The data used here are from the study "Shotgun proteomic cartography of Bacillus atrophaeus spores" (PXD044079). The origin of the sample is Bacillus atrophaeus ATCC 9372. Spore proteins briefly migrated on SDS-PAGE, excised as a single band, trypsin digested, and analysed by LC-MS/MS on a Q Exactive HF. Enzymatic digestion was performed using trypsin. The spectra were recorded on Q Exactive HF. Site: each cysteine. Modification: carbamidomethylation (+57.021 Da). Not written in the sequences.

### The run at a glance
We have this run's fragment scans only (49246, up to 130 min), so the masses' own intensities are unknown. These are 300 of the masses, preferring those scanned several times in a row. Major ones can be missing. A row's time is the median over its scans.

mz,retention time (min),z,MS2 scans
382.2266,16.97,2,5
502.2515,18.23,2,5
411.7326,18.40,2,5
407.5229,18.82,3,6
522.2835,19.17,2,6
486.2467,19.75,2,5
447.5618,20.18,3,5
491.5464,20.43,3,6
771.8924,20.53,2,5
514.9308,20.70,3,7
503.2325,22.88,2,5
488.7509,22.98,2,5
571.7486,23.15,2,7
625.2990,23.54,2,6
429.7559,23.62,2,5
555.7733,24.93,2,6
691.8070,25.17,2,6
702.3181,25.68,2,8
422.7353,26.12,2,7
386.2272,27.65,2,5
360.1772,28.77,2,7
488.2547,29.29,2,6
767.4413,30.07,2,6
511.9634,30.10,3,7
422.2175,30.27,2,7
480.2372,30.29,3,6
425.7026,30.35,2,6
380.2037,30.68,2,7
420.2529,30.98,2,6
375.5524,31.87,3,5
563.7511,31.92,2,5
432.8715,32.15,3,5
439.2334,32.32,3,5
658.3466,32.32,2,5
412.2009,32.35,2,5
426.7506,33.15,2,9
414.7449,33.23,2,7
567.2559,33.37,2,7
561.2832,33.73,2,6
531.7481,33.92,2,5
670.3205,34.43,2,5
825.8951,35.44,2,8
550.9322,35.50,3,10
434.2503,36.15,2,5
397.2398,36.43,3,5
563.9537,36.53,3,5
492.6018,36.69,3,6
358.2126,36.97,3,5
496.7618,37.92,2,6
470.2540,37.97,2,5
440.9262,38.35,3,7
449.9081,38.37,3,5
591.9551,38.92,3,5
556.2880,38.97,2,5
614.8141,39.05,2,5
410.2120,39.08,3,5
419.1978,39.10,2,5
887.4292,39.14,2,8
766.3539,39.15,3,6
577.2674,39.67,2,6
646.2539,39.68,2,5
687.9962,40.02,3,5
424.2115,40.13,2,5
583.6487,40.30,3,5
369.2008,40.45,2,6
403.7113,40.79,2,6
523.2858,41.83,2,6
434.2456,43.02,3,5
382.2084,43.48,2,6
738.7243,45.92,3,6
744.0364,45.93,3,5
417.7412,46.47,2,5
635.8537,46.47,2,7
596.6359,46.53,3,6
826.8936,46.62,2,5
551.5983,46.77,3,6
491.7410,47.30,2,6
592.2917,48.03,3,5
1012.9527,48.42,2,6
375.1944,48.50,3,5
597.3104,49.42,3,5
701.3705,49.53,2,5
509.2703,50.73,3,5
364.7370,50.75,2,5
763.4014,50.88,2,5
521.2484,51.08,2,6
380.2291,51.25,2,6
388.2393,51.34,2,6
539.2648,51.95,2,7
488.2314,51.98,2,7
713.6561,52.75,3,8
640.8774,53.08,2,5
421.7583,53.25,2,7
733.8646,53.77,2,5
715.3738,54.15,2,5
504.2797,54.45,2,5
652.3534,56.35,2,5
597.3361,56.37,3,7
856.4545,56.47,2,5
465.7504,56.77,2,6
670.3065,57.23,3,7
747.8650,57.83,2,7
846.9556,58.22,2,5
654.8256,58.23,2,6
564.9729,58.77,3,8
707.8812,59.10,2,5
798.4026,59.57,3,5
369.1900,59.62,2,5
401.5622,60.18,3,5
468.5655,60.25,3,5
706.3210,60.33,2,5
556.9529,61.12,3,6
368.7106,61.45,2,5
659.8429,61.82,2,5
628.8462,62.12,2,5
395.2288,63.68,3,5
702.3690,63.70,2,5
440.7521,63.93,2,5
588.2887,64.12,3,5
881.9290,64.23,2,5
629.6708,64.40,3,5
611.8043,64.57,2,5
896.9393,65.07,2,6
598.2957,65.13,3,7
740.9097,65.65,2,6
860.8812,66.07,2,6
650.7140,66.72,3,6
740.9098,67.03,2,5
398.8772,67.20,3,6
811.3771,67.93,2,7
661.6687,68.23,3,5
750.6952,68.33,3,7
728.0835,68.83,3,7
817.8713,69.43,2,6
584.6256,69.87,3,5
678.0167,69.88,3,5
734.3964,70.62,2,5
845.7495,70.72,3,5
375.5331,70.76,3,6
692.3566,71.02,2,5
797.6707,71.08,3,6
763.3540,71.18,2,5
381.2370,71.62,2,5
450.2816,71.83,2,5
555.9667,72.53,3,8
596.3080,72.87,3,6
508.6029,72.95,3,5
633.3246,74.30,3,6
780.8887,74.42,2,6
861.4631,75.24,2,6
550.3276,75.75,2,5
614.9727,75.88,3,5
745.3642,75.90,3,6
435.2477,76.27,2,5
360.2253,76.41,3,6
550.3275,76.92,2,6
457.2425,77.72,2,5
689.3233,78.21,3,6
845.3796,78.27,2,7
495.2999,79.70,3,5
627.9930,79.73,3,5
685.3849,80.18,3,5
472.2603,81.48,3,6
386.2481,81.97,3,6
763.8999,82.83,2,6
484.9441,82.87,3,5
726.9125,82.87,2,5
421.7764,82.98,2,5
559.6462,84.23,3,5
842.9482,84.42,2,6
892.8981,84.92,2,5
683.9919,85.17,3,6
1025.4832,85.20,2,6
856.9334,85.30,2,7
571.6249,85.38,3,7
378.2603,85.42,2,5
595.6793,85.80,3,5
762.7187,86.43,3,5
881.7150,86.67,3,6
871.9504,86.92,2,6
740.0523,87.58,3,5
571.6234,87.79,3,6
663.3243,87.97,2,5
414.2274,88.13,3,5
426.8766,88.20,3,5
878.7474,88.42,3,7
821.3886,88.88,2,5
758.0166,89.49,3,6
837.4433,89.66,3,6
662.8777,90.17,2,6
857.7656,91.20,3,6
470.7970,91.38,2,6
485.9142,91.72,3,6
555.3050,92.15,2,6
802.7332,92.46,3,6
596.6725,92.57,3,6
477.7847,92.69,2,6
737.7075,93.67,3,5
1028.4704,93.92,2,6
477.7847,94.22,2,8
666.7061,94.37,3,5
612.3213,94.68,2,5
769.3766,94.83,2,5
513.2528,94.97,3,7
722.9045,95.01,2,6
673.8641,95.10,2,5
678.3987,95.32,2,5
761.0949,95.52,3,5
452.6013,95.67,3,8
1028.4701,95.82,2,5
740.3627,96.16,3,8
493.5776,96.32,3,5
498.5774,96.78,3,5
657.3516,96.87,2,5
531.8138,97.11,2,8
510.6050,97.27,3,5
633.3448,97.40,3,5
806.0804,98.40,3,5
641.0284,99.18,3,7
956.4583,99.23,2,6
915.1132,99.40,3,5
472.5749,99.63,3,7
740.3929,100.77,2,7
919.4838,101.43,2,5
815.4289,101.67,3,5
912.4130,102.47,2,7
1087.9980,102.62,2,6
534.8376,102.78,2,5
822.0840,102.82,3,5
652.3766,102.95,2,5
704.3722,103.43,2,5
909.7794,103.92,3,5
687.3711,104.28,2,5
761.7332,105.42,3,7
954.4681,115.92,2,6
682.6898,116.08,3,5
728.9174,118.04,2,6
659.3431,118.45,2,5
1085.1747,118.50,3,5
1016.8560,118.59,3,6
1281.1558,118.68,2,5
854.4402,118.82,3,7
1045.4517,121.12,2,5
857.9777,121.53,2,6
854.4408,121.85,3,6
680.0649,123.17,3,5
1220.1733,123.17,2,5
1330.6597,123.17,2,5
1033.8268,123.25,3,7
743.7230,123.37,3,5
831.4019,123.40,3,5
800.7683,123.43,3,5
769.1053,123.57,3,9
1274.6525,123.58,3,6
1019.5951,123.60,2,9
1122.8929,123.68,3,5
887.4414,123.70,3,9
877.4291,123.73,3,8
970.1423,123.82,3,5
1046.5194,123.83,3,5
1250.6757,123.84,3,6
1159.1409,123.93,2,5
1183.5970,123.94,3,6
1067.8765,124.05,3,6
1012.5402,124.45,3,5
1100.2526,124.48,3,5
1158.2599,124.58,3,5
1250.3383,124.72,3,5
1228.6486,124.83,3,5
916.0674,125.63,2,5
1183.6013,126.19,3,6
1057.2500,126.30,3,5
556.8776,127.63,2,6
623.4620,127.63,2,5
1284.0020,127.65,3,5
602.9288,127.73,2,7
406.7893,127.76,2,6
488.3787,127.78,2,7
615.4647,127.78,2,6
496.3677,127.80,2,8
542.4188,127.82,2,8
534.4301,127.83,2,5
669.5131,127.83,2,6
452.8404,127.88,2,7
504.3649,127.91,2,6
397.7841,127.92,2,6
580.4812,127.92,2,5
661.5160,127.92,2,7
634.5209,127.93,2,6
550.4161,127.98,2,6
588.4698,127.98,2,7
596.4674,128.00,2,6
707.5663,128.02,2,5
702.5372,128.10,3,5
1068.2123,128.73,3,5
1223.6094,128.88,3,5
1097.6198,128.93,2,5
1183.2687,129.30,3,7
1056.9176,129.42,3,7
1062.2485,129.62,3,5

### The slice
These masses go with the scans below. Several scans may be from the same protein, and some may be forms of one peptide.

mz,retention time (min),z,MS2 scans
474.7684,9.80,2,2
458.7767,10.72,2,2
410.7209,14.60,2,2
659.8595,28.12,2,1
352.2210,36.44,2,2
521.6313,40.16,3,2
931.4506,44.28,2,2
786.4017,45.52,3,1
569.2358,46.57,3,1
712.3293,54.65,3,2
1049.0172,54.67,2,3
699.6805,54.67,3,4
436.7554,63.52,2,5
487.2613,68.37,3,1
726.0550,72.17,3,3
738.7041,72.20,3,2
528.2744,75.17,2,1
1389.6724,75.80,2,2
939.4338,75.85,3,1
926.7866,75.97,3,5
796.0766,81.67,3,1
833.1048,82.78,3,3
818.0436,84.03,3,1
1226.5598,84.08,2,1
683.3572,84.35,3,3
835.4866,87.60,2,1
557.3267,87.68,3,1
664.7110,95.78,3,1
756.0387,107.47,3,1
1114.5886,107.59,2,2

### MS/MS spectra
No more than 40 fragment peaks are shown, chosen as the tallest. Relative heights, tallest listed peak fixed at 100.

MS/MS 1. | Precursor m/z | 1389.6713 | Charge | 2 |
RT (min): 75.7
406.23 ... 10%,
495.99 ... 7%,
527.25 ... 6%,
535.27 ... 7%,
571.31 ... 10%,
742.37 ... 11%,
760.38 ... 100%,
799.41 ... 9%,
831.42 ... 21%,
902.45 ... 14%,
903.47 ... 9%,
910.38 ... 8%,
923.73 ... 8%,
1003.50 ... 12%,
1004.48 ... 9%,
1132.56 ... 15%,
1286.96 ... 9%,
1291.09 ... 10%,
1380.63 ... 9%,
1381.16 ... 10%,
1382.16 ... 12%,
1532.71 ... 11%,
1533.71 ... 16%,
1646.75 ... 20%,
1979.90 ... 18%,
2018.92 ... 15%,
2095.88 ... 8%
Interpretation: VVKEDIDSFVNGGASQETAAPQETASK, strong
Peaks accounted for:
- 760.38: y7
- 831.42: y8
- 1646.75: y17
- 1979.90: y20
- 1533.71: y16 13C
- 1132.56: y11
- 902.45: y9
- 1003.50: y10
- 1532.71: y16
- 742.37: y7-H2O
- 1381.16: precursor-NH3++
- 571.31: b5
- 406.23: y4
- 799.41: b7
- 535.27: y5
- 527.25: internal PQETA

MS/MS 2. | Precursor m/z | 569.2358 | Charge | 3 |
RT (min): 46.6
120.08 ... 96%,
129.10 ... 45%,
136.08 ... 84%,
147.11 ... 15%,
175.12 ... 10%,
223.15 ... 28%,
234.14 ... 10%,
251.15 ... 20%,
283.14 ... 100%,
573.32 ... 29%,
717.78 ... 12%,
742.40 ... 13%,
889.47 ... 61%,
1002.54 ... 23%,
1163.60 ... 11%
Interpretation: unknown

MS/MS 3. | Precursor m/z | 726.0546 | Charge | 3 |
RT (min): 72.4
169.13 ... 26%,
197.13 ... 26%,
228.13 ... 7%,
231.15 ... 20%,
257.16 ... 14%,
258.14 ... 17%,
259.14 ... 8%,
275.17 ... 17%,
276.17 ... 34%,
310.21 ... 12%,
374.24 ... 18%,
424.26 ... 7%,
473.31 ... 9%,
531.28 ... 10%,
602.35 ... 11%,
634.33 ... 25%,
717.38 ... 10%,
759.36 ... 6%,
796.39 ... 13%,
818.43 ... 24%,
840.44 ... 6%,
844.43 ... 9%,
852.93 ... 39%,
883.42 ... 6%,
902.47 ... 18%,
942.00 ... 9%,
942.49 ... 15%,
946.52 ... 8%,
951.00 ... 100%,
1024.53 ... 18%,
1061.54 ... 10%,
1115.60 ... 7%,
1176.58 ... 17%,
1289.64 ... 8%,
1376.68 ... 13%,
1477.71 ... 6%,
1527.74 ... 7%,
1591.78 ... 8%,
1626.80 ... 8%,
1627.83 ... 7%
Interpretation: KFPVLNTSIDDKTDEVVQK, very strong
Peaks accounted for:
- 951.00: y17++
- 852.93: y15++
- 276.17: b2
- 169.13: internal PV-CO
- 197.13: internal PV
- 634.33: y17+++
- 818.43: y7
- 902.47: y16++
- 374.24: y3
- 1024.53: y18++
- 275.17: y2
- 258.14: y2-NH3
- 1176.58: y10
- 942.49: b17-H2O++
- 257.16: y2-H2O
- 796.39: y14++
- 1376.68: y12
- 310.21: internal PVL
- 602.35: y5
- 717.38: y6
- 1061.54: y9
- 531.28: y9++
- 473.31: y4
- 942.00: y17-H2O++
- 844.43: y15-NH3++
- 1591.78: y14
- 946.52: y8
- 1289.64: y11
- 259.14: b2-NH3
- 424.26: internal PVLN
- 1115.60: b10
- 228.13: b4-NH3++
- 1477.71: y13

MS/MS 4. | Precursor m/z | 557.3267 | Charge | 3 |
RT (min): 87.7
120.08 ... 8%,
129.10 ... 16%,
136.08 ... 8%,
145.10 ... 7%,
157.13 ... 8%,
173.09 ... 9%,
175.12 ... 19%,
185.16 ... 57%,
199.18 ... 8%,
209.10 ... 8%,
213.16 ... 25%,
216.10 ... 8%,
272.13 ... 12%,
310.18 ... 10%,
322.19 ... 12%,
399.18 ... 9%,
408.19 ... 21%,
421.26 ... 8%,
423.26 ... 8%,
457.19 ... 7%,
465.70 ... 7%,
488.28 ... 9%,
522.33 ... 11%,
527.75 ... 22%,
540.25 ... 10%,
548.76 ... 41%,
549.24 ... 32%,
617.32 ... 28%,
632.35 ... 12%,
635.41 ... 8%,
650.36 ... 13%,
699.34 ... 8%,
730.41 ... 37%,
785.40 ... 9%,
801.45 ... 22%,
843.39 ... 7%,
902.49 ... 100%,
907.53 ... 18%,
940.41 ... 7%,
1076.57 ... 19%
Interpretation: AHLVQTIGNTIVLYK, very strong
Peaks accounted for:
- 907.53: y8
- 129.10: y1-H2O
- 650.36: b6
- 322.19: b3
- 632.35: b6-H2O
- 522.33: y4
- 310.18: y2
- 421.26: b4
- 209.10: b2
- 423.26: y3
- 635.41: y5
- 136.08: imm Y
Looks chimeric with: LVTALEEIAR, 2+, precursor 557.83. Ions: y1 175.12, b2 213.16, y4 488.28, y5 617.32, y6 730.41, y7 801.45, y8 902.49

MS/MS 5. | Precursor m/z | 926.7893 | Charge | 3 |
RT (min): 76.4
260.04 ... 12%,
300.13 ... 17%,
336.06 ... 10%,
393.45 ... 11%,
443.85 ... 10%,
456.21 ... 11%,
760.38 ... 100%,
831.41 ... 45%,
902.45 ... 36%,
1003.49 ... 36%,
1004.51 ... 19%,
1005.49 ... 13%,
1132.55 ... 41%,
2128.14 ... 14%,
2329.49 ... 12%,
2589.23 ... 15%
The same neutral mass as scan 1, at another charge. Recurring here: that scan's y7, y8, y9, y10 and y11.
Interpretation: VVKEDIDSFVNGGASQETAAPQETASK, weak
Peaks accounted for:
- 760.38: y7
- 831.41: y8
- 1132.55: y11
- 1003.49: y10
- 902.45: y9
- 300.13: internal NGGA
- 456.21: internal PQET

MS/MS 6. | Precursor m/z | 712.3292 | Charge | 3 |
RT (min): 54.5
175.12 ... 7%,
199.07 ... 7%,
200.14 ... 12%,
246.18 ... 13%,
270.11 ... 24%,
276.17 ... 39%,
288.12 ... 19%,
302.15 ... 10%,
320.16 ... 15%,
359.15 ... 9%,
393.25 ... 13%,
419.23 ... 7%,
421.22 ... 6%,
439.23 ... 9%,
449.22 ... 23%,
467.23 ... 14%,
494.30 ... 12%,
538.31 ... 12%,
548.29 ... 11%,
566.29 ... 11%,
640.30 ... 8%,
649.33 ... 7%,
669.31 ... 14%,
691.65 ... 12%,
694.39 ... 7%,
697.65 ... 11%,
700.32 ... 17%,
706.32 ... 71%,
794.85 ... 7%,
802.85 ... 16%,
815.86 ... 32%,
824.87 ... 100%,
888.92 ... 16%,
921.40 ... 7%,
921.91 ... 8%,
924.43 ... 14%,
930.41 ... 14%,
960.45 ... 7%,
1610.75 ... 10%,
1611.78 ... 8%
Interpretation: ESAAKPAAAAPAPEGEFPETR plus a calcium ion in place of two protons (+37.947 Da), site not determined, weak
Peaks accounted for:
- 824.87: y16++
- 706.32: precursor-H2O+++
- 276.17: y2
- 815.86: y16-H2O++
- 270.11: b3-H2O
- 288.12: b3
- 888.92: y17++
- 930.41: b19++
- 924.43: y18++
- 669.31: y20+++
- 200.14: internal AK
- 566.29: b6-H2O
- 359.15: b4
- 640.30: y19+++
- 175.12: y1
- 649.33: y5
- 921.40: b19-H2O++
- 199.07: b2-H2O

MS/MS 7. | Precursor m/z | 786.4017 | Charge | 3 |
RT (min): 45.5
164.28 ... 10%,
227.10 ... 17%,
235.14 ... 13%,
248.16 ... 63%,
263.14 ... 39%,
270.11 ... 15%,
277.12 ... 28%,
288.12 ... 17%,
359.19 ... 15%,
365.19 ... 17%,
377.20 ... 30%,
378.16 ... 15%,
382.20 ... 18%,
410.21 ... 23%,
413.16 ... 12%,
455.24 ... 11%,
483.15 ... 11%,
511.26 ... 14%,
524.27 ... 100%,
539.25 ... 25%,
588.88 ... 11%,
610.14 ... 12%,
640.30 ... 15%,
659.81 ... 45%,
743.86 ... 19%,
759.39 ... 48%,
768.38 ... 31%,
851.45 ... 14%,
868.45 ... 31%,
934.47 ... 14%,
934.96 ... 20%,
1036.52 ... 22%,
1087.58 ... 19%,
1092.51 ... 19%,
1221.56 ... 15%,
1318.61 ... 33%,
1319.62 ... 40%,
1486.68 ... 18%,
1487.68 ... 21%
Interpretation: ESAAKPAAAAPAPEGEFPETREK as its M+3 isotope, strong
Peaks accounted for:
- 759.39: y6
- 659.81: y11++
- 1319.62: y11 13C
- 1318.61: y11
- 868.45: b10
- 1036.52: b12
- 1487.68: y13 13C
- 743.86: y13++
- 1092.51: y9
- 1486.68: y13
- 382.20: internal PAAAA
- 288.12: b3
- 270.11: b3-H2O
- 1221.56: y10
- 934.47: y18++
- 413.16: internal PEGE

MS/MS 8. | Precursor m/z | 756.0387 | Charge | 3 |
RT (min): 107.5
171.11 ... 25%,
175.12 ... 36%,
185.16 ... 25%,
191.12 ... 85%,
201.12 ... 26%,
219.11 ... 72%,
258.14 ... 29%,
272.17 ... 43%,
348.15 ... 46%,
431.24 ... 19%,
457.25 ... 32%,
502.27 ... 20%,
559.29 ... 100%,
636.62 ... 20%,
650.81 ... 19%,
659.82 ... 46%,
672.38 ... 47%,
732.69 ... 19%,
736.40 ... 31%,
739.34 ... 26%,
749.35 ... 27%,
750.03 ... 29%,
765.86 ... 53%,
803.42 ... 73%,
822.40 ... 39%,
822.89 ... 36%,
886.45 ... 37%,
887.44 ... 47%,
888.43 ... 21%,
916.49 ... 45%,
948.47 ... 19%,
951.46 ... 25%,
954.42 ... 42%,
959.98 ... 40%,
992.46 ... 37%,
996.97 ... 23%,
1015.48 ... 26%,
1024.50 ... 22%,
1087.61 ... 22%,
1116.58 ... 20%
Interpretation: AFEFKLPDIGEGIHEGEIVK + a calcium ion in place of two protons (+37.947 Da) (site open), weak
Peaks accounted for:
- 191.12: a2
- 219.11: b2
- 765.86: y14++
- 348.15: b3
- 659.82: y12++
- 954.42: b17++
- 959.98: y17++
- 822.40: y15++
- 886.45: y16++
- 736.40: b6
- 750.03: precursor-H2O+++
- 1015.48: y18-H2O++
- 951.46: y17-NH3++
- 171.11: internal IG
- 1024.50: y18++
- 948.47: b8
- 650.81: y12-H2O++

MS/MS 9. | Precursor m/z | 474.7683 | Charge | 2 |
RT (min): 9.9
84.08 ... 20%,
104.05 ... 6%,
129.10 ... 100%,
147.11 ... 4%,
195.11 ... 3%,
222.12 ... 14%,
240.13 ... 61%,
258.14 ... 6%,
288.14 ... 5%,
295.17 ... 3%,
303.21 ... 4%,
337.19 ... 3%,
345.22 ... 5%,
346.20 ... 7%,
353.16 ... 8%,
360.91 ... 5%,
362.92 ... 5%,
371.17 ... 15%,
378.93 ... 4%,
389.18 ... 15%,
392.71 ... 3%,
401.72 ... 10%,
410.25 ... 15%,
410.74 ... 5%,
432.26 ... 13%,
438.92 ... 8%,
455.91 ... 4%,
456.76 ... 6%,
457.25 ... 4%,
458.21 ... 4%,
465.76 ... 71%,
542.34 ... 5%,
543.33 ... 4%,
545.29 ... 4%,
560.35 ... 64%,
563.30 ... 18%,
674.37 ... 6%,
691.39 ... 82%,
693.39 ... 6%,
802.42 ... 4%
Interpretation: EKMSGIRK, very strong
Peaks accounted for:
- 129.10: y1-H2O
- 691.39: y6
- 465.76: precursor-H2O++
- 560.35: y5
- 240.13: b2-H2O
- 84.08: imm K-NH3
- 389.18: b3
- 371.17: b3-H2O
- 410.25: y7++
- 401.72: b7++
- 346.20: y6++
- 104.05: imm M
- 674.37: y6-NH3
- 258.14: b2
- 542.34: y5-H2O
- 147.11: y1
- 458.21: b4-H2O
- 543.33: y5-NH3
- 802.42: b7
- 303.21: y2
- 337.19: y6-H2O++
- 392.71: b7-H2O++

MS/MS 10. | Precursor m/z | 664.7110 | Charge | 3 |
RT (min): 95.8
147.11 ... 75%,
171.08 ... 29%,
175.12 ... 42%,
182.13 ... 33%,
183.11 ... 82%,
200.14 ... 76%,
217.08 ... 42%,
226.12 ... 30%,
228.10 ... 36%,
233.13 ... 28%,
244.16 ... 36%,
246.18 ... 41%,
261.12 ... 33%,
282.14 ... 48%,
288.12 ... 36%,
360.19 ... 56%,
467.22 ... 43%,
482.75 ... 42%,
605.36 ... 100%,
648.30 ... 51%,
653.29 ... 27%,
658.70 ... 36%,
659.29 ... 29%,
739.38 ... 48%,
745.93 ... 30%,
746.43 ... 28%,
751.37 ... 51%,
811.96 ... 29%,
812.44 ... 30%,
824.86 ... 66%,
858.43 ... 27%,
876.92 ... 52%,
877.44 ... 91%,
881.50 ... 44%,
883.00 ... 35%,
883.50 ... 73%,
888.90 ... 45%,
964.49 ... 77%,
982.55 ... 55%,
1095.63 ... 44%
Interpretation: QVAADQGVKLTYLPYVVK, strong
Peaks accounted for:
- 605.36: y5
- 200.14: a2
- 147.11: y1
- 883.50: y16++ 13C
- 360.19: internal PYV
- 982.55: y8
- 751.37: b8-H2O
- 282.14: b3-NH3
- 881.50: y7
- 1095.63: y9
- 467.22: b5-H2O
- 246.18: y2
- 658.70: precursor-H2O+++
- 883.00: y16++
- 745.93: y13-NH3++
- 811.96: y14++
- 653.29: b7-NH3

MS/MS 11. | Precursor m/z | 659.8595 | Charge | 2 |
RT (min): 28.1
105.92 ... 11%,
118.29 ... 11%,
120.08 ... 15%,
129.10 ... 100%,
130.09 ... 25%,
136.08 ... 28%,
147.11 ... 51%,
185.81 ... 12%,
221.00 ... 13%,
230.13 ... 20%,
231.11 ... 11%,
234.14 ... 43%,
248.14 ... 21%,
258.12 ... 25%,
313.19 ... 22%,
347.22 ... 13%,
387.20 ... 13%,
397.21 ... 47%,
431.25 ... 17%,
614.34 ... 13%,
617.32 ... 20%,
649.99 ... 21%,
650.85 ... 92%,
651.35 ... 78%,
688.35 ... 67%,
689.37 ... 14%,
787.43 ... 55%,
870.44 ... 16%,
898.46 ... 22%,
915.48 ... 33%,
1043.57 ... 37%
Interpretation: QFKQVAADQGVK, very strong
Peaks accounted for:
- 129.10: y1-H2O
- 650.85: precursor-H2O++
- 651.35: precursor-NH3++
- 688.35: y7
- 787.43: y8
- 147.11: y1
- 1043.57: y10
- 915.48: y9
- 130.09: y1-NH3
- 258.12: b2-H2O
- 898.46: y9-NH3
- 248.14: a2
- 617.32: y6
- 431.25: y4
- 870.44: b8-H2O
- 120.08: imm F
- 387.20: b3-NH3
- 614.34: b5-NH3

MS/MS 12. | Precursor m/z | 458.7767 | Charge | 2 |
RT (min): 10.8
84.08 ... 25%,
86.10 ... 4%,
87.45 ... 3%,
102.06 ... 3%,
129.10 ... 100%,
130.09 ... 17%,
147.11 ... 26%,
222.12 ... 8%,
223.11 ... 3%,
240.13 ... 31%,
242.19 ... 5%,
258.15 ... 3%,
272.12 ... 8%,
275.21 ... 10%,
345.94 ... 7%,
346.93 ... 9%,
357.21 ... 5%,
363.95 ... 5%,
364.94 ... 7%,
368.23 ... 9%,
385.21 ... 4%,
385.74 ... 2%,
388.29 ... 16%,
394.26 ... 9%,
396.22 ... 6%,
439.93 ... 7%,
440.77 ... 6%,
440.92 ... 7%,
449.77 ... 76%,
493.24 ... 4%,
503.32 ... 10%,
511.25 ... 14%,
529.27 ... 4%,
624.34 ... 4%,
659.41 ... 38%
Interpretation: EKGVDIKK, very strong
Peaks accounted for:
- 129.10: y1-H2O
- 449.77: precursor-H2O++
- 659.41: y6
- 240.13: b2-H2O
- 147.11: y1
- 84.08: imm K-NH3
- 130.09: y1-NH3
- 388.29: y3
- 511.25: b5-H2O
- 503.32: y4
- 275.21: y2
- 394.26: y7++
- 272.12: internal GVD
- 396.22: b4-H2O
- 357.21: internal DIK
- 242.19: internal IK
- 624.34: b6-H2O
- 86.10: imm L/I
- 529.27: b5
- 385.21: internal GVDI
- 102.06: a1
- 258.15: b2

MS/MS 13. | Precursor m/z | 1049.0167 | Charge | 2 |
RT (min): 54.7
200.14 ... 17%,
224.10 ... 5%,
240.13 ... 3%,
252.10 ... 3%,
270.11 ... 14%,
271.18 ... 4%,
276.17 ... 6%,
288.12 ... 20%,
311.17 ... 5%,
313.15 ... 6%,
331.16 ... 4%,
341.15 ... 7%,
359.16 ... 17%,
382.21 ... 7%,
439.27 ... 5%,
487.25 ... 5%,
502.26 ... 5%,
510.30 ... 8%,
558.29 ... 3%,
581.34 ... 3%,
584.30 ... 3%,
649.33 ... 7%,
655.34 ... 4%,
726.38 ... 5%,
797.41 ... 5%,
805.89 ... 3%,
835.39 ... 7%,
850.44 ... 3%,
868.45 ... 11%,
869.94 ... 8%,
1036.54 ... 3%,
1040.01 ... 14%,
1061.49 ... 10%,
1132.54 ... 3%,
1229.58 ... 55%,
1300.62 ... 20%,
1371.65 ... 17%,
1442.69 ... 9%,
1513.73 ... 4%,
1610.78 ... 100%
Interpretation: ESAAKPAAAAPAPEGEFPETR, very strong
Peaks accounted for:
- 1610.78: y16
- 1229.58: y11
- 288.12: b3
- 1300.62: y12
- 359.16: b4
- 200.14: internal AK
- 1371.65: y13
- 270.11: b3-H2O
- 1040.01: precursor-H2O++
- 868.45: b10
- 1061.49: y9
- 1442.69: y14
- 869.94: y17++
- 835.39: y7
- 649.33: y5
- 341.15: b4-H2O
- 382.21: internal PAAAA
- 276.17: y2
- 502.26: y4
- 797.41: b9
- 311.17: internal PAAA
- 487.25: b5
- 726.38: b8
- 331.16: a4
- 1513.73: y15
- 655.34: b7
- 271.18: internal AAK
- 240.13: internal PAA
- 584.30: b6
- 1036.54: b12
- 805.89: y16++
- 850.44: b10-H2O

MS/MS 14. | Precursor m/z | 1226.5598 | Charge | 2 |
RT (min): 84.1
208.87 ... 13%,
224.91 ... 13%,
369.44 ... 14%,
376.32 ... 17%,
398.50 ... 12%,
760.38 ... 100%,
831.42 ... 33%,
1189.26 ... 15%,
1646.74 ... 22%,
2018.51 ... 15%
Relative to scan 1, this peptide measures about 326.22 Da lighter. The peaks in common include scan 1's y7, y8 and y17.
Interpretation: EDIDSFVNGGASQETAAPQETASK, weak
Peaks accounted for:
- 760.38: y7
- 831.42: y8
- 1646.74: y17

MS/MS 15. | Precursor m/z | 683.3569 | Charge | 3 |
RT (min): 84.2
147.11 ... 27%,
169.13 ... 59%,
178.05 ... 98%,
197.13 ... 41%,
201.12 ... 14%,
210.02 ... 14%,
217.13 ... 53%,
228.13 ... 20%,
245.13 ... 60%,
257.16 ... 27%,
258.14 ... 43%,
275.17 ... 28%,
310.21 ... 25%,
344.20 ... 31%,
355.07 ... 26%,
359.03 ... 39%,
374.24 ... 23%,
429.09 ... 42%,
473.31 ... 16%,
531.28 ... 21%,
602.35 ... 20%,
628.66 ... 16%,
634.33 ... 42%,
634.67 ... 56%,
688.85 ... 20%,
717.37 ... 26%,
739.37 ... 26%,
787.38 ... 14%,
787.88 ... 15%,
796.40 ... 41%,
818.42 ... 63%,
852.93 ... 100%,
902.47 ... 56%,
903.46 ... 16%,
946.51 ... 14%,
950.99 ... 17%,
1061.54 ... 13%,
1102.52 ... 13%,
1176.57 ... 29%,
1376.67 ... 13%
Compared with scan 3, the neutral mass is about 128.09 Da lighter. Shared peaks include scan 3's y9, y9++, y10, y14++, y15++, y16++, y17++ and y17+++.
Interpretation: FPVLNTSIDDKTDEVVQK, very strong
Peaks accounted for:
- 852.93: y15++
- 818.42: y7
- 245.13: b2
- 169.13: internal PV-CO
- 902.47: y16++
- 634.67: y17+++ 13C
- 217.13: a2
- 258.14: y2-NH3
- 634.33: y17+++
- 197.13: internal PV
- 796.40: y14++
- 344.20: b3
- 1176.57: y10
- 275.17: y2
- 257.16: y2-H2O
- 147.11: y1
- 717.37: y6
- 739.37: y13++
- 310.21: internal PVL
- 374.24: y3
- 531.28: y9++
- 602.35: y5
- 688.85: y12++
- 228.13: internal LN
- 950.99: y17++
- 473.31: y4
- 787.88: y14-NH3++
- 201.12: internal SI
- 787.38: y14-H2O++
- 1061.54: y9

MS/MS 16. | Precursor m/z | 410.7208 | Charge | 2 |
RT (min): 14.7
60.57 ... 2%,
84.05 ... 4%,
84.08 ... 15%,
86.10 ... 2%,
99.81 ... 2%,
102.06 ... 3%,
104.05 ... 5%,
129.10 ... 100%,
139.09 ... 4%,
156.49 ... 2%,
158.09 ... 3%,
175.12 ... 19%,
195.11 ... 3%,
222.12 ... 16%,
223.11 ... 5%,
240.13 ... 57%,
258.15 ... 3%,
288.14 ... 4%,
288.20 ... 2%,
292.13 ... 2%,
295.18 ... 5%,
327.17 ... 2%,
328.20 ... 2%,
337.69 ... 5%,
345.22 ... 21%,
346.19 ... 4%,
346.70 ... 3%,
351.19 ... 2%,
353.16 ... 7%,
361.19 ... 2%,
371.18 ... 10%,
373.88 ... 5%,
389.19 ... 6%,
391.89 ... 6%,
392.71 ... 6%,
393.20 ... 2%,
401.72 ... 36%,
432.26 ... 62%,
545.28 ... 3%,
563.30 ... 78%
Against scan 9, the neutral mass is about 128.10 Da lighter. Recurring here: that scan's b2 and b3. Moved by the same mass: that scan's y2 to 175.12 (y1 here), y5 to 432.26 (y4 here), y6 to 563.30 (y5 here).
Interpretation: EKMSGIR, very strong
Peaks accounted for:
- 563.30: y5
- 432.26: y4
- 240.13: b2-H2O
- 401.72: precursor-H2O++
- 345.22: y3
- 175.12: y1
- 84.08: imm K-NH3
- 371.18: b3-H2O
- 389.19: b3
- 104.05: imm M
- 337.69: y6-NH3++
- 84.05: imm E-H2O
- 102.06: a1
- 158.09: y1-NH3
- 545.28: y5-H2O
- 258.15: b2
- 288.20: y2
- 361.19: a3
- 328.20: y3-NH3
- 86.10: imm L/I

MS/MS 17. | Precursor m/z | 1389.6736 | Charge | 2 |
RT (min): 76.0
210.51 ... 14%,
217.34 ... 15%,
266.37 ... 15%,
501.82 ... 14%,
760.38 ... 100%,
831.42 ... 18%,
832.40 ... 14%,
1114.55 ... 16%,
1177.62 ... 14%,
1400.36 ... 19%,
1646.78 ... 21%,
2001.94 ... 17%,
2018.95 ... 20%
Interpretation: VVKEDIDSFVNGGASQETAAPQETASK, weak
Peaks accounted for:
- 760.38: y7
- 1646.78: b16
- 2018.95: b20
- 831.42: y8
- 2001.94: b20-NH3
- 1114.55: y11-H2O

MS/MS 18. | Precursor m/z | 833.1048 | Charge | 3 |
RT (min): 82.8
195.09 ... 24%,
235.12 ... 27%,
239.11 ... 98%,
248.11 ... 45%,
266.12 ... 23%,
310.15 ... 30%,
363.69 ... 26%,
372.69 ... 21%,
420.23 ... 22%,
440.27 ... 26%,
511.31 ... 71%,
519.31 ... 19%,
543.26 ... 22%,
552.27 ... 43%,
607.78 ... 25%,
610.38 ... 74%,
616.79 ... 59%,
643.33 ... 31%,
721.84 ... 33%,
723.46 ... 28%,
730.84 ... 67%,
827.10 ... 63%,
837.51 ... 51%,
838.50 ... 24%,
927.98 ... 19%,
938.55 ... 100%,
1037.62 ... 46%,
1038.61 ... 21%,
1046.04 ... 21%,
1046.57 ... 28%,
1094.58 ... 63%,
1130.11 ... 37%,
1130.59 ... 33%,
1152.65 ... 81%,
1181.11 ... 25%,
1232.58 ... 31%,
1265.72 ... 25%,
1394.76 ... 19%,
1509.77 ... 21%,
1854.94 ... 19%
Interpretation: HTAPHVTLMDEIDVTNLVAHRK, very strong
Peaks accounted for:
- 938.55: y8
- 239.11: b2
- 1152.65: y10
- 610.38: y5
- 511.31: y4
- 730.84: b13++
- 827.10: precursor-H2O+++
- 1094.58: y19++
- 616.79: b11++
- 837.51: y7
- 1037.62: y9
- 552.27: b10++
- 1130.11: y20++
- 721.84: b13-H2O++
- 643.33: b6
- 1232.58: b11
- 310.15: b3
- 723.46: y6
- 235.12: internal PH
- 440.27: y3
- 363.69: b7-H2O++
- 1265.72: y11
- 607.78: b11-H2O++
- 543.26: b10-H2O++
- 420.23: b8-H2O++
- 372.69: b7++
- 1509.77: y13
- 1046.04: y18++
- 1854.94: y16
- 1394.76: y12
- 519.31: y9++
- 927.98: y16++

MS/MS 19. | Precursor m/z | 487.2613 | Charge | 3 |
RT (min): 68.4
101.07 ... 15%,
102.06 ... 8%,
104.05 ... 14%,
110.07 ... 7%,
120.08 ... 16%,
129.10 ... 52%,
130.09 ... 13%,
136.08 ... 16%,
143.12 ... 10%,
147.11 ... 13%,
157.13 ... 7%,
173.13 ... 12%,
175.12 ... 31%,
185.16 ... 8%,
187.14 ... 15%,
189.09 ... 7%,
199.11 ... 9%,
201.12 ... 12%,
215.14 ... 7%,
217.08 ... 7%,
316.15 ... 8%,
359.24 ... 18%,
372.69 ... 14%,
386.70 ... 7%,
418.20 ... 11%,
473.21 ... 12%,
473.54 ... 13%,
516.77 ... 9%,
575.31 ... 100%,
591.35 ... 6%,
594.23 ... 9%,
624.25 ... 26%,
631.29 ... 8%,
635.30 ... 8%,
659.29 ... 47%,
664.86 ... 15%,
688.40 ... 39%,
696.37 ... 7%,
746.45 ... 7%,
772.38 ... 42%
Interpretation: MNRQELISEALR, very strong
Peaks accounted for:
- 575.31: y5
- 659.29: b5
- 772.38: b6
- 688.40: y6
- 175.12: y1
- 359.24: y3
- 664.86: y11++
- 101.07: imm Q
- 104.05: imm M
- 173.13: internal IS-CO
- 201.12: internal IS
- 102.06: imm E
- 631.29: a5
- 217.08: internal SE
- 189.09: internal SE-CO
- 386.70: b6++

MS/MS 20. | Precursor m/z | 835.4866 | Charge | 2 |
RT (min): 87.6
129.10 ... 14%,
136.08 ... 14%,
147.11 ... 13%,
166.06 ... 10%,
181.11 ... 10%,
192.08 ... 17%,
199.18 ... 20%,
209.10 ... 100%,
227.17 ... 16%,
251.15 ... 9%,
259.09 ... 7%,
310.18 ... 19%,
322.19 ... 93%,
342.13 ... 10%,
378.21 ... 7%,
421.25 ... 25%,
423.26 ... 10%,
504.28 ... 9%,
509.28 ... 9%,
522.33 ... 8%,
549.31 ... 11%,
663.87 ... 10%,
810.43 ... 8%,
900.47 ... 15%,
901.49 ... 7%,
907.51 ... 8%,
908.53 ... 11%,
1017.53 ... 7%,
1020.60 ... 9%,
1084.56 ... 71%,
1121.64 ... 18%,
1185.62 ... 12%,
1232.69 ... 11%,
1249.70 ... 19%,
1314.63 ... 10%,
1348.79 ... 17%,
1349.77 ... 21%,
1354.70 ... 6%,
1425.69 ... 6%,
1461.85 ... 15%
The same neutral mass as scan 4, at another charge and at about the same time. Shared peaks include scan 4's b2, b3, b4, y2, y3, y4 and y8.
Interpretation: AHLVQTIGNTIVLYK, very strong
Peaks accounted for:
- 209.10: b2
- 322.19: b3
- 421.25: b4
- 1249.70: y11
- 310.18: y2
- 1121.64: y10
- 1348.79: y12
- 1461.85: y13
- 129.10: y1-H2O
- 136.08: imm Y
- 147.11: y1
- 1232.69: y11-NH3
- 549.31: b5
- 423.26: y3
- 181.11: a2
- 1020.60: y9
- 509.28: b10-H2O++
- 251.15: internal HL
- 907.51: y8
- 522.33: y4

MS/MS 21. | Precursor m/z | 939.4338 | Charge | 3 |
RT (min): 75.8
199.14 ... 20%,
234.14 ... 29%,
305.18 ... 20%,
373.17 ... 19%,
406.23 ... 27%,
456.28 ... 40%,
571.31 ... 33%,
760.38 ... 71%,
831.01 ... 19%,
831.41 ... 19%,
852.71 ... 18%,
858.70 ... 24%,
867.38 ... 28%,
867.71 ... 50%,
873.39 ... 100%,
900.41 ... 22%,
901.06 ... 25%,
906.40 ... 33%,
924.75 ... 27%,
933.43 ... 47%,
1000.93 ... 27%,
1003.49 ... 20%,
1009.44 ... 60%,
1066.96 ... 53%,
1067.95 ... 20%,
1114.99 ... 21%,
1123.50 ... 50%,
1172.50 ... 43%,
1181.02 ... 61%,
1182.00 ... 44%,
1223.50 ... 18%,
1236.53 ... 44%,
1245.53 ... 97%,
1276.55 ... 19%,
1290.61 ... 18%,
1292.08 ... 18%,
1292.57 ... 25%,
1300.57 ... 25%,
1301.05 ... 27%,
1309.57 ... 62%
Interpretation: VVKEDIDSFVNGGASQETAAPQETASK with a calcium ion in place of two protons (+37.947 Da) (unlocalised), weak
Peaks accounted for:
- 873.39: y25+++
- 1245.53: y24++
- 760.38: y7
- 1309.57: y25++
- 1181.02: y23++
- 1009.44: y20++
- 1066.96: y21++
- 1123.50: y22++
- 933.43: precursor-H2O+++
- 1236.53: y24-H2O++
- 1172.50: y23-NH3++
- 456.28: b4
- 571.31: b5
- 234.14: y2
- 406.23: y4
- 1000.93: y20-NH3++
- 1301.05: y25-NH3++
- 1300.57: y25-H2O++
- 1114.99: y22-NH3++
- 199.14: b2
- 305.18: y3
- 1003.49: y10
- 373.17: internal KED
- 831.41: y8
- 1292.08: b25++

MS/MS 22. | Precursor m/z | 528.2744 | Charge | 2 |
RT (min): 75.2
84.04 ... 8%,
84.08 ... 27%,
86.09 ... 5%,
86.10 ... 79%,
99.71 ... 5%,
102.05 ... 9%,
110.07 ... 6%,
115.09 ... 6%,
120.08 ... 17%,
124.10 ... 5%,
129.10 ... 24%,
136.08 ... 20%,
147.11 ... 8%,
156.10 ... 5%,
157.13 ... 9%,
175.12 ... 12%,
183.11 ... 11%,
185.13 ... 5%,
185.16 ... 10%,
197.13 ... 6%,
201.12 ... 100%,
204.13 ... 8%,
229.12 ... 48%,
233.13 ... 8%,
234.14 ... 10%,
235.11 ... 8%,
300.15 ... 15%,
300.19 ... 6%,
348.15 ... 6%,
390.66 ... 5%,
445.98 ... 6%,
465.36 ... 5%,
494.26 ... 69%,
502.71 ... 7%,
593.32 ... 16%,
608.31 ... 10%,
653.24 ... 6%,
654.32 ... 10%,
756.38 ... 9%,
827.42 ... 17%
Interpretation: DLAYVPYSK, very strong
Peaks accounted for:
- 201.12: a2
- 86.10: imm L/I
- 494.26: y4
- 229.12: b2
- 84.08: imm K-NH3
- 129.10: y1-H2O
- 136.08: imm Y
- 827.42: y7
- 593.32: y5
- 300.15: b3
- 234.14: y2
- 756.38: y6
- 157.13: internal LA-CO
- 235.11: internal AY
- 147.11: y1
- 197.13: internal VP
- 348.15: internal PYS
- 185.13: internal LA

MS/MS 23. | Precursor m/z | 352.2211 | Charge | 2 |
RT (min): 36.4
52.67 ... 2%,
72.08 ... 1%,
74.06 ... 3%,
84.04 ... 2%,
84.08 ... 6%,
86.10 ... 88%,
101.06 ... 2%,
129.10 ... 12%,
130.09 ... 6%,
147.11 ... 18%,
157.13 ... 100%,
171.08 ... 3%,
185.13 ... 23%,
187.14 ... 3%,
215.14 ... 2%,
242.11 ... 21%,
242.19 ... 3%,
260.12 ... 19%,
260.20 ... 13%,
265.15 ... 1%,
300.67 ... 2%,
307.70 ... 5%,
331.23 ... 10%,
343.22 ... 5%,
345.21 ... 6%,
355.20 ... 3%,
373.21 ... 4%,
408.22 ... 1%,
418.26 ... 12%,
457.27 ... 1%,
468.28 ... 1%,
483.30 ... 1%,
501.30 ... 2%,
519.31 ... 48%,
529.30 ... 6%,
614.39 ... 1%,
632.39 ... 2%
Interpretation: ALTSALK, very strong
Peaks accounted for:
- 157.13: a2
- 86.10: imm L/I
- 519.31: y5
- 185.13: b2
- 242.11: internal TSA-H2O
- 260.12: internal TSA
- 147.11: y1
- 260.20: y2
- 129.10: y1-H2O
- 418.26: y4
- 331.23: y3
- 84.08: imm K-NH3
- 130.09: y1-NH3
- 345.21: a4
- 307.70: y6-H2O++
- 343.22: precursor-H2O++
- 373.21: b4
- 242.19: y2-H2O
- 74.06: imm T
- 355.20: b4-H2O
- 187.14: internal LT-CO
- 501.30: y5-H2O
- 215.14: internal LT
- 632.39: y6

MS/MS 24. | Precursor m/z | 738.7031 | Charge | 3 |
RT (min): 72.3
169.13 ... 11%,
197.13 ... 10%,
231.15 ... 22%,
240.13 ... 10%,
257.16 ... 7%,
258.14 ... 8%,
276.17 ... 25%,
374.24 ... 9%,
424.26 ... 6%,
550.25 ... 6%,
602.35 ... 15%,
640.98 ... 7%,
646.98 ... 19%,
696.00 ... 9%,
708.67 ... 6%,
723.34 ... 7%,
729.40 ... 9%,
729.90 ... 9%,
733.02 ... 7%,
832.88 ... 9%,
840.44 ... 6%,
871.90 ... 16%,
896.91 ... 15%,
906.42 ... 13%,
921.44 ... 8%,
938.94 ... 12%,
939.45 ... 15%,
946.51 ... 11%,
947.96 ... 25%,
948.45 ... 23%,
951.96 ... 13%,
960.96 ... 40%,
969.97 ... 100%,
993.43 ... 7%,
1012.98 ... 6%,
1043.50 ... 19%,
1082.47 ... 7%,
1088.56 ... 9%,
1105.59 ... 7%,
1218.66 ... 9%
Interpretation: KFPVLNTSIDDKTDEVVQK and a calcium ion in place of two protons (+37.947 Da), position not fixed by the fragments, weak
Peaks accounted for:
- 969.97: y17++
- 960.96: y17-H2O++
- 276.17: b2
- 646.98: y17+++
- 1043.50: y18++
- 871.90: y15++
- 602.35: y5
- 169.13: internal PV-CO
- 946.51: y8
- 197.13: internal PV
- 374.24: y3
- 696.00: y18+++
- 921.44: y16++
- 258.14: y2-NH3
- 1082.47: y9-NH3
- 733.02: precursor-NH3+++
- 257.16: y2-H2O
- 550.25: y9++
- 424.26: internal PVLN

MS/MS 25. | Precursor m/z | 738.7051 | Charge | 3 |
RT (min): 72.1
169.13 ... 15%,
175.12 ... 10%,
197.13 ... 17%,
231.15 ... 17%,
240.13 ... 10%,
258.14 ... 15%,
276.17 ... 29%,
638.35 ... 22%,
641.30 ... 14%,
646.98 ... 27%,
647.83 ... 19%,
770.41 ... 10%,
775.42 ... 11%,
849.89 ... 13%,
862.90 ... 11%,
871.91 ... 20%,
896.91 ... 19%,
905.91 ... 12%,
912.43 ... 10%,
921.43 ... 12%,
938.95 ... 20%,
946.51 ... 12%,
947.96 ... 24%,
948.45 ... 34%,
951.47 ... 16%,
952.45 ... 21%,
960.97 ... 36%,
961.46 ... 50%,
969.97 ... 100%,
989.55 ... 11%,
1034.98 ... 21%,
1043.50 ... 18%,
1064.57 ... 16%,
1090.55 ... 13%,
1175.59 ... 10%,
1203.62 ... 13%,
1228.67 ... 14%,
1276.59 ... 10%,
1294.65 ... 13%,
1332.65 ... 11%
Interpretation: KFPVLNTSIDDKTDEVVQK plus a calcium ion in place of two protons (+37.947 Da), site not determined, weak
Peaks accounted for:
- 969.97: y17++
- 961.46: b17-H2O++
- 960.97: y17-H2O++
- 276.17: b2
- 646.98: y17+++
- 1034.98: y18-NH3++
- 871.91: y15++
- 1043.50: y18++
- 197.13: internal PV
- 169.13: internal PV-CO
- 258.14: y2-NH3
- 921.43: y16++
- 946.51: y8
- 862.90: b15-NH3++
- 912.43: b16-NH3++

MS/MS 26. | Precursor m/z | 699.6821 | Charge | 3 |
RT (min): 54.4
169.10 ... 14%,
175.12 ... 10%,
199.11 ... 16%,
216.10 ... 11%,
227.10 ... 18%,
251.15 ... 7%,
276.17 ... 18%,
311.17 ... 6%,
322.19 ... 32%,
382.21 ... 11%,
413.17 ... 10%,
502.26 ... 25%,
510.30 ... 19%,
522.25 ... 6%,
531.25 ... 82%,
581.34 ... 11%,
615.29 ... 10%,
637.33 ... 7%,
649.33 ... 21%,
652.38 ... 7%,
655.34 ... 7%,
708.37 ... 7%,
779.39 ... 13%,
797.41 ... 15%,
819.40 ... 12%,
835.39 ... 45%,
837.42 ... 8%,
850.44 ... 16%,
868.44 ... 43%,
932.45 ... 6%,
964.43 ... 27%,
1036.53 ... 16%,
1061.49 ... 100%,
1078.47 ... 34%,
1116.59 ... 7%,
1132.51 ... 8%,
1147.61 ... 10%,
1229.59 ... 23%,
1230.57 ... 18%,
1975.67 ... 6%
The same neutral mass as scan 13, in a different charge state and at about the same time. The peaks in common include scan 13's b10, b12, y2, y4, y5, y7, y9 and y11.
Interpretation: ESAAKPAAAAPAPEGEFPETR, very strong
Peaks accounted for:
- 1061.49: y9
- 531.25: y9++
- 835.39: y7
- 868.44: b10
- 964.43: y8
- 502.26: y4
- 1229.59: y11
- 649.33: y5
- 227.10: internal PE
- 276.17: y2
- 850.44: b10-H2O
- 1036.53: b12
- 199.11: internal PE-CO
- 797.41: b9
- 169.10: internal PA
- 779.39: b9-H2O
- 382.21: internal PAAAA
- 175.12: y1
- 615.29: y11++
- 708.37: b8-H2O
- 655.34: b7
- 637.33: b7-H2O
- 522.25: y9-H2O++
- 311.17: internal PAAA

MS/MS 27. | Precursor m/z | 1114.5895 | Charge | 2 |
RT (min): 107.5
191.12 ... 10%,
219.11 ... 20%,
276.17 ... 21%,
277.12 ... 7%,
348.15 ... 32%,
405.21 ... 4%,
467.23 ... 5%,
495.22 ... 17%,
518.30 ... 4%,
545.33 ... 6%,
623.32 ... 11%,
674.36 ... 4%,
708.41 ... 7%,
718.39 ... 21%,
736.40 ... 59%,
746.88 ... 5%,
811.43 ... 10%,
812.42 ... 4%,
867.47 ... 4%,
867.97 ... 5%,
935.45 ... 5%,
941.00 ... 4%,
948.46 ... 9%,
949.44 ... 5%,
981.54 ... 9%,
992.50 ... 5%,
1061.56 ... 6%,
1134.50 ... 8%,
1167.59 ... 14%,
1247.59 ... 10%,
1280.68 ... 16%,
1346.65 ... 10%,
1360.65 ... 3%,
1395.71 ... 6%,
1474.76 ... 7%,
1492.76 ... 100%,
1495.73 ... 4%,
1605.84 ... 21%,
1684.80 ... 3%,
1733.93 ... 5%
Interpretation: AFEFKLPDIGEGIHEGEIVK, very strong
Peaks accounted for:
- 1492.76: y14
- 736.40: b6
- 348.15: b3
- 276.17: internal FK
- 1605.84: y15
- 718.39: b6-H2O
- 219.11: b2
- 495.22: b4
- 1280.68: y12
- 1167.59: y11
- 623.32: b5
- 191.12: a2
- 811.43: y7
- 981.54: y9
- 277.12: internal FE
- 1474.76: y14-H2O
- 708.41: a6
- 545.33: y5
- 1061.56: b9
- 1395.71: y13
- 467.23: a4
- 867.97: y16++ 13C
- 935.45: b17++
- 1733.93: y16
- 746.88: y14++
- 674.36: y6
- 405.21: internal EFK
- 518.30: internal EFKL
- 867.47: y16++
- 941.00: y17++

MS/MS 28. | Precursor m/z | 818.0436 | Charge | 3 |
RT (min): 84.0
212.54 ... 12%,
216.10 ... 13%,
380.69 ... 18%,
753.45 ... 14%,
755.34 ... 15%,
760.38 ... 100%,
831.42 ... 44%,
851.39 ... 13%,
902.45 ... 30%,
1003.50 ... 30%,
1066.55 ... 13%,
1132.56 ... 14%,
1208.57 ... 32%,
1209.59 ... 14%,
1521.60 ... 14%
Against scan 1, the neutral mass is about 326.22 Da lighter. Shared peaks include that scan's y7, y8, y9, y10 and y11.
Interpretation: EDIDSFVNGGASQETAAPQETASK, weak
Peaks accounted for:
- 760.38: y7
- 831.42: y8
- 1003.50: y10
- 902.45: y9
- 380.69: y7++
- 1132.56: y11
- 216.10: internal SQ

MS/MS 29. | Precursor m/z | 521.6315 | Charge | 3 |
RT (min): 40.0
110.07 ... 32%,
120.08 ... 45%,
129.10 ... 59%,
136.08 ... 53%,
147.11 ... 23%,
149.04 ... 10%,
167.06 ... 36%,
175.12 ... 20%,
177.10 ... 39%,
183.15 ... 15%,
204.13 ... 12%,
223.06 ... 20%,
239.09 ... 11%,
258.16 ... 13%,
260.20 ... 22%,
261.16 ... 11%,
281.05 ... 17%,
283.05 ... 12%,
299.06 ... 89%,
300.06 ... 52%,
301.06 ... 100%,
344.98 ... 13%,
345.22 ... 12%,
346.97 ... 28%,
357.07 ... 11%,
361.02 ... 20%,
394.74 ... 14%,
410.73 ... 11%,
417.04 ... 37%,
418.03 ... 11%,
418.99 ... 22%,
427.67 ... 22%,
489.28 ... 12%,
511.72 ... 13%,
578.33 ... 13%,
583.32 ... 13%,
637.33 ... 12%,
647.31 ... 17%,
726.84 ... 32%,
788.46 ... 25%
Interpretation: SKAHHLTPIFQVGK, strong
Peaks accounted for:
- 129.10: y1-H2O
- 120.08: imm F
- 110.07: imm H
- 788.46: y7
- 147.11: y1
- 394.74: y7++
- 578.33: y5
- 204.13: y2

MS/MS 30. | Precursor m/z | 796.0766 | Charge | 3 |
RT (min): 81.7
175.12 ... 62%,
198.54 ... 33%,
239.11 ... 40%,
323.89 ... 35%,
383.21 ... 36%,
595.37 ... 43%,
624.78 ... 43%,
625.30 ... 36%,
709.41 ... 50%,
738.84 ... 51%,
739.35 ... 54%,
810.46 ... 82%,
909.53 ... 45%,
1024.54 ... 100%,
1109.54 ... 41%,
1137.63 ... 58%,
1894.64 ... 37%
Interpretation: HTAPHVTLM[Oxidation]DEIDVTNLVAHR as its M+1 isotope, strong
Peaks accounted for:
- 1024.54: y9
- 810.46: y7
- 175.12: y1
- 1137.63: y10
- 738.84: b13++
- 709.41: y6
- 909.53: y8
- 595.37: y5
- 624.78: b11++
- 239.11: b2
- 383.21: y3

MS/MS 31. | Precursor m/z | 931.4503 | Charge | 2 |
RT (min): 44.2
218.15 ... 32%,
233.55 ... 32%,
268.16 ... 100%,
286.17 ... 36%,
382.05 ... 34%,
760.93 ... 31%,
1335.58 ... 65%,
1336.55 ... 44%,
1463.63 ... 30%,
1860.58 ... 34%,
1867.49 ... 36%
Interpretation: VSVLQNCEQDKDEVAK, strong
Peaks accounted for:
- 268.16: b3-H2O
- 1335.58: y11
- 286.17: b3
- 218.15: y2
- 1463.63: y12

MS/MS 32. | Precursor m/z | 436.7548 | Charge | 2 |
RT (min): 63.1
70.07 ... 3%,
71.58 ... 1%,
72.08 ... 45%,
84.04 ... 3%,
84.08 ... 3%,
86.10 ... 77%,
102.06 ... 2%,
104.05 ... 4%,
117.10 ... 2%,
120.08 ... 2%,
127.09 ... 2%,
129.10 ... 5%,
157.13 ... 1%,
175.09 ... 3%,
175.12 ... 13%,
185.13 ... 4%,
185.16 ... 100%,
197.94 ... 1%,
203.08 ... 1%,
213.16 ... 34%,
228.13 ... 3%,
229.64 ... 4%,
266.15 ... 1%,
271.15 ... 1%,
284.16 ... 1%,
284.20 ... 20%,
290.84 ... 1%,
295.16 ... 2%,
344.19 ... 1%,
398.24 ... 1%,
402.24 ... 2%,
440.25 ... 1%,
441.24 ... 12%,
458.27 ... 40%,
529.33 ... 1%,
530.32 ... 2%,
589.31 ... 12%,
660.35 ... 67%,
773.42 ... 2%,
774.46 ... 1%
Interpretation: VIAMPSVR, very strong
Peaks accounted for:
- 185.16: a2
- 86.10: imm L/I
- 660.35: y6
- 72.08: imm V
- 458.27: y4
- 213.16: b2
- 284.20: b3
- 175.12: y1
- 589.31: y5
- 441.24: y4-NH3
- 104.05: imm M
- 229.64: y4++
- 185.13: internal IA
- 175.09: internal AM-CO
- 70.07: imm P
- 295.16: y5++
- 157.13: internal IA-CO
- 266.15: internal PSV-H2O
- 284.16: internal PSV
- 203.08: internal AM
- 344.19: y3-NH3

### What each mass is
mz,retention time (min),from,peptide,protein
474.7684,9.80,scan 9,EKMSGIRK,Dihydrolipoamide acetyltransferase component of pyruvate dehydrogenase complex (A0ABM5LW19)
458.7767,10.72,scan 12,EKGVDIKK,Dihydrolipoamide acetyltransferase component of pyruvate dehydrogenase complex (A0ABM5LW19)
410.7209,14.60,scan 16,EKMSGIR,Dihydrolipoamide acetyltransferase component of pyruvate dehydrogenase complex (A0ABM5LW19)
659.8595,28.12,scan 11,QFKQVAADQGVK,Dihydrolipoamide acetyltransferase component of pyruvate dehydrogenase complex (A0ABM5LW19)
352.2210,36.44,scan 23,ALTSALK,Dihydrolipoamide acetyltransferase component of pyruvate dehydrogenase complex (A0ABM5LW19)
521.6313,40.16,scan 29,SKAHHLTPIFQVGK,RNA-binding protein (A0ABM5LZD7)
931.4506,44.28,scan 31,VSVLQNCEQDKDEVAK,RNA-binding protein (A0ABM5LZD7)
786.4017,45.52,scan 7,ESAAKPAAAAPAPEGEFPETREK as its M+3 isotope,Dihydrolipoamide acetyltransferase component of pyruvate dehydrogenase complex (A0ABM5LW19)
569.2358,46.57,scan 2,unlabelled,-
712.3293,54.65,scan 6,ESAAKPAAAAPAPEGEFPETR + a calcium ion in place of two protons (+37.947 Da) (site open) (only a guess),"Dihydrolipoamide acetyltransferase component of pyruvate dehydrogenase complex (A0ABM5LW19), if the peptide is right"
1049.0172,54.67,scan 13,ESAAKPAAAAPAPEGEFPETR,Dihydrolipoamide acetyltransferase component of pyruvate dehydrogenase complex (A0ABM5LW19)
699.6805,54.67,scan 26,ESAAKPAAAAPAPEGEFPETR,Dihydrolipoamide acetyltransferase component of pyruvate dehydrogenase complex (A0ABM5LW19)
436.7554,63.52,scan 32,VIAMPSVR,Dihydrolipoamide acetyltransferase component of pyruvate dehydrogenase complex (A0ABM5LW19)
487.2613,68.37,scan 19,MNRQELISEALR,Cytidine deaminase (A0ABM5LZ42)
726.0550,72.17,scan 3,KFPVLNTSIDDKTDEVVQK,Dihydrolipoamide acetyltransferase component of pyruvate dehydrogenase complex (A0ABM5LW19)
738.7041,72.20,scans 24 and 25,KFPVLNTSIDDKTDEVVQK with a calcium ion in place of two protons (+37.947 Da) (unlocalised) (only a guess),"Dihydrolipoamide acetyltransferase component of pyruvate dehydrogenase complex (A0ABM5LW19), if the peptide is right"
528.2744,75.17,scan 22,DLAYVPYSK,Cytidine deaminase (A0ABM5LZ42)
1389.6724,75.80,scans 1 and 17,VVKEDIDSFVNGGASQETAAPQETASK,Dihydrolipoamide acetyltransferase component of pyruvate dehydrogenase complex (A0ABM5LW19)
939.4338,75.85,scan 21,"VVKEDIDSFVNGGASQETAAPQETASK and a calcium ion in place of two protons (+37.947 Da), position not fixed by the fragments (only a guess)","Dihydrolipoamide acetyltransferase component of pyruvate dehydrogenase complex (A0ABM5LW19), if the peptide is right"
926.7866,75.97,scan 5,VVKEDIDSFVNGGASQETAAPQETASK (uncertain),"Dihydrolipoamide acetyltransferase component of pyruvate dehydrogenase complex (A0ABM5LW19), if the peptide is right"
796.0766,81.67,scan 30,HTAPHVTLM[Oxidation]DEIDVTNLVAHR as its M+1 isotope,Dihydrolipoamide acetyltransferase component of pyruvate dehydrogenase complex (A0ABM5LW19)
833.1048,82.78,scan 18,HTAPHVTLMDEIDVTNLVAHRK,Dihydrolipoamide acetyltransferase component of pyruvate dehydrogenase complex (A0ABM5LW19)
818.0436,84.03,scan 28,EDIDSFVNGGASQETAAPQETASK (uncertain),"Dihydrolipoamide acetyltransferase component of pyruvate dehydrogenase complex (A0ABM5LW19), if the peptide is right"
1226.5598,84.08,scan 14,EDIDSFVNGGASQETAAPQETASK (uncertain),"Dihydrolipoamide acetyltransferase component of pyruvate dehydrogenase complex (A0ABM5LW19), if the peptide is right"
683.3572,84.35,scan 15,FPVLNTSIDDKTDEVVQK,Dihydrolipoamide acetyltransferase component of pyruvate dehydrogenase complex (A0ABM5LW19)
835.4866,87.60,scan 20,AHLVQTIGNTIVLYK,RNA-binding protein (A0ABM5LZD7)
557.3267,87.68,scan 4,AHLVQTIGNTIVLYK,RNA-binding protein (A0ABM5LZD7)
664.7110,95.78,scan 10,QVAADQGVKLTYLPYVVK,Dihydrolipoamide acetyltransferase component of pyruvate dehydrogenase complex (A0ABM5LW19)
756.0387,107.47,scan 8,AFEFKLPDIGEGIHEGEIVK with a calcium ion in place of two protons (+37.947 Da); the site is not settled (only a guess),"Dihydrolipoamide acetyltransferase component of pyruvate dehydrogenase complex (A0ABM5LW19), if the peptide is right"
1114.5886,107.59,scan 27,AFEFKLPDIGEGIHEGEIVK,Dihydrolipoamide acetyltransferase component of pyruvate dehydrogenase complex (A0ABM5LW19)

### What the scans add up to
- Scans 1, 3, 7, 9, 10, 11, 12, 13, 15, 16, 18, 23, 26, 27, 30 and 32: 15 peptides of Dihydrolipoamide acetyltransferase component of pyruvate dehydrogenase complex (BATR1942_05070, A0ABM5LW19). These scans cover residues 2-21, 140-147, 152-159, 169-224 and 235-303 of its 444 residues. Scans 5, 6, 8, 14, 17, 21, 24, 25 and 28 may belong here too.
- Scans 4, 20, 29 and 31: 3 peptides of RNA-binding protein (BATR1942_11145, A0ABM5LZD7). These scans cover residues 12-25, 48-63 and 71-85 of its 96 residues.
- Scans 19 and 22: 2 peptides of Cytidine deaminase (BATR1942_10960, A0ABM5LZ42). These scans cover residues 1-12 and 15-23 of its 136 residues.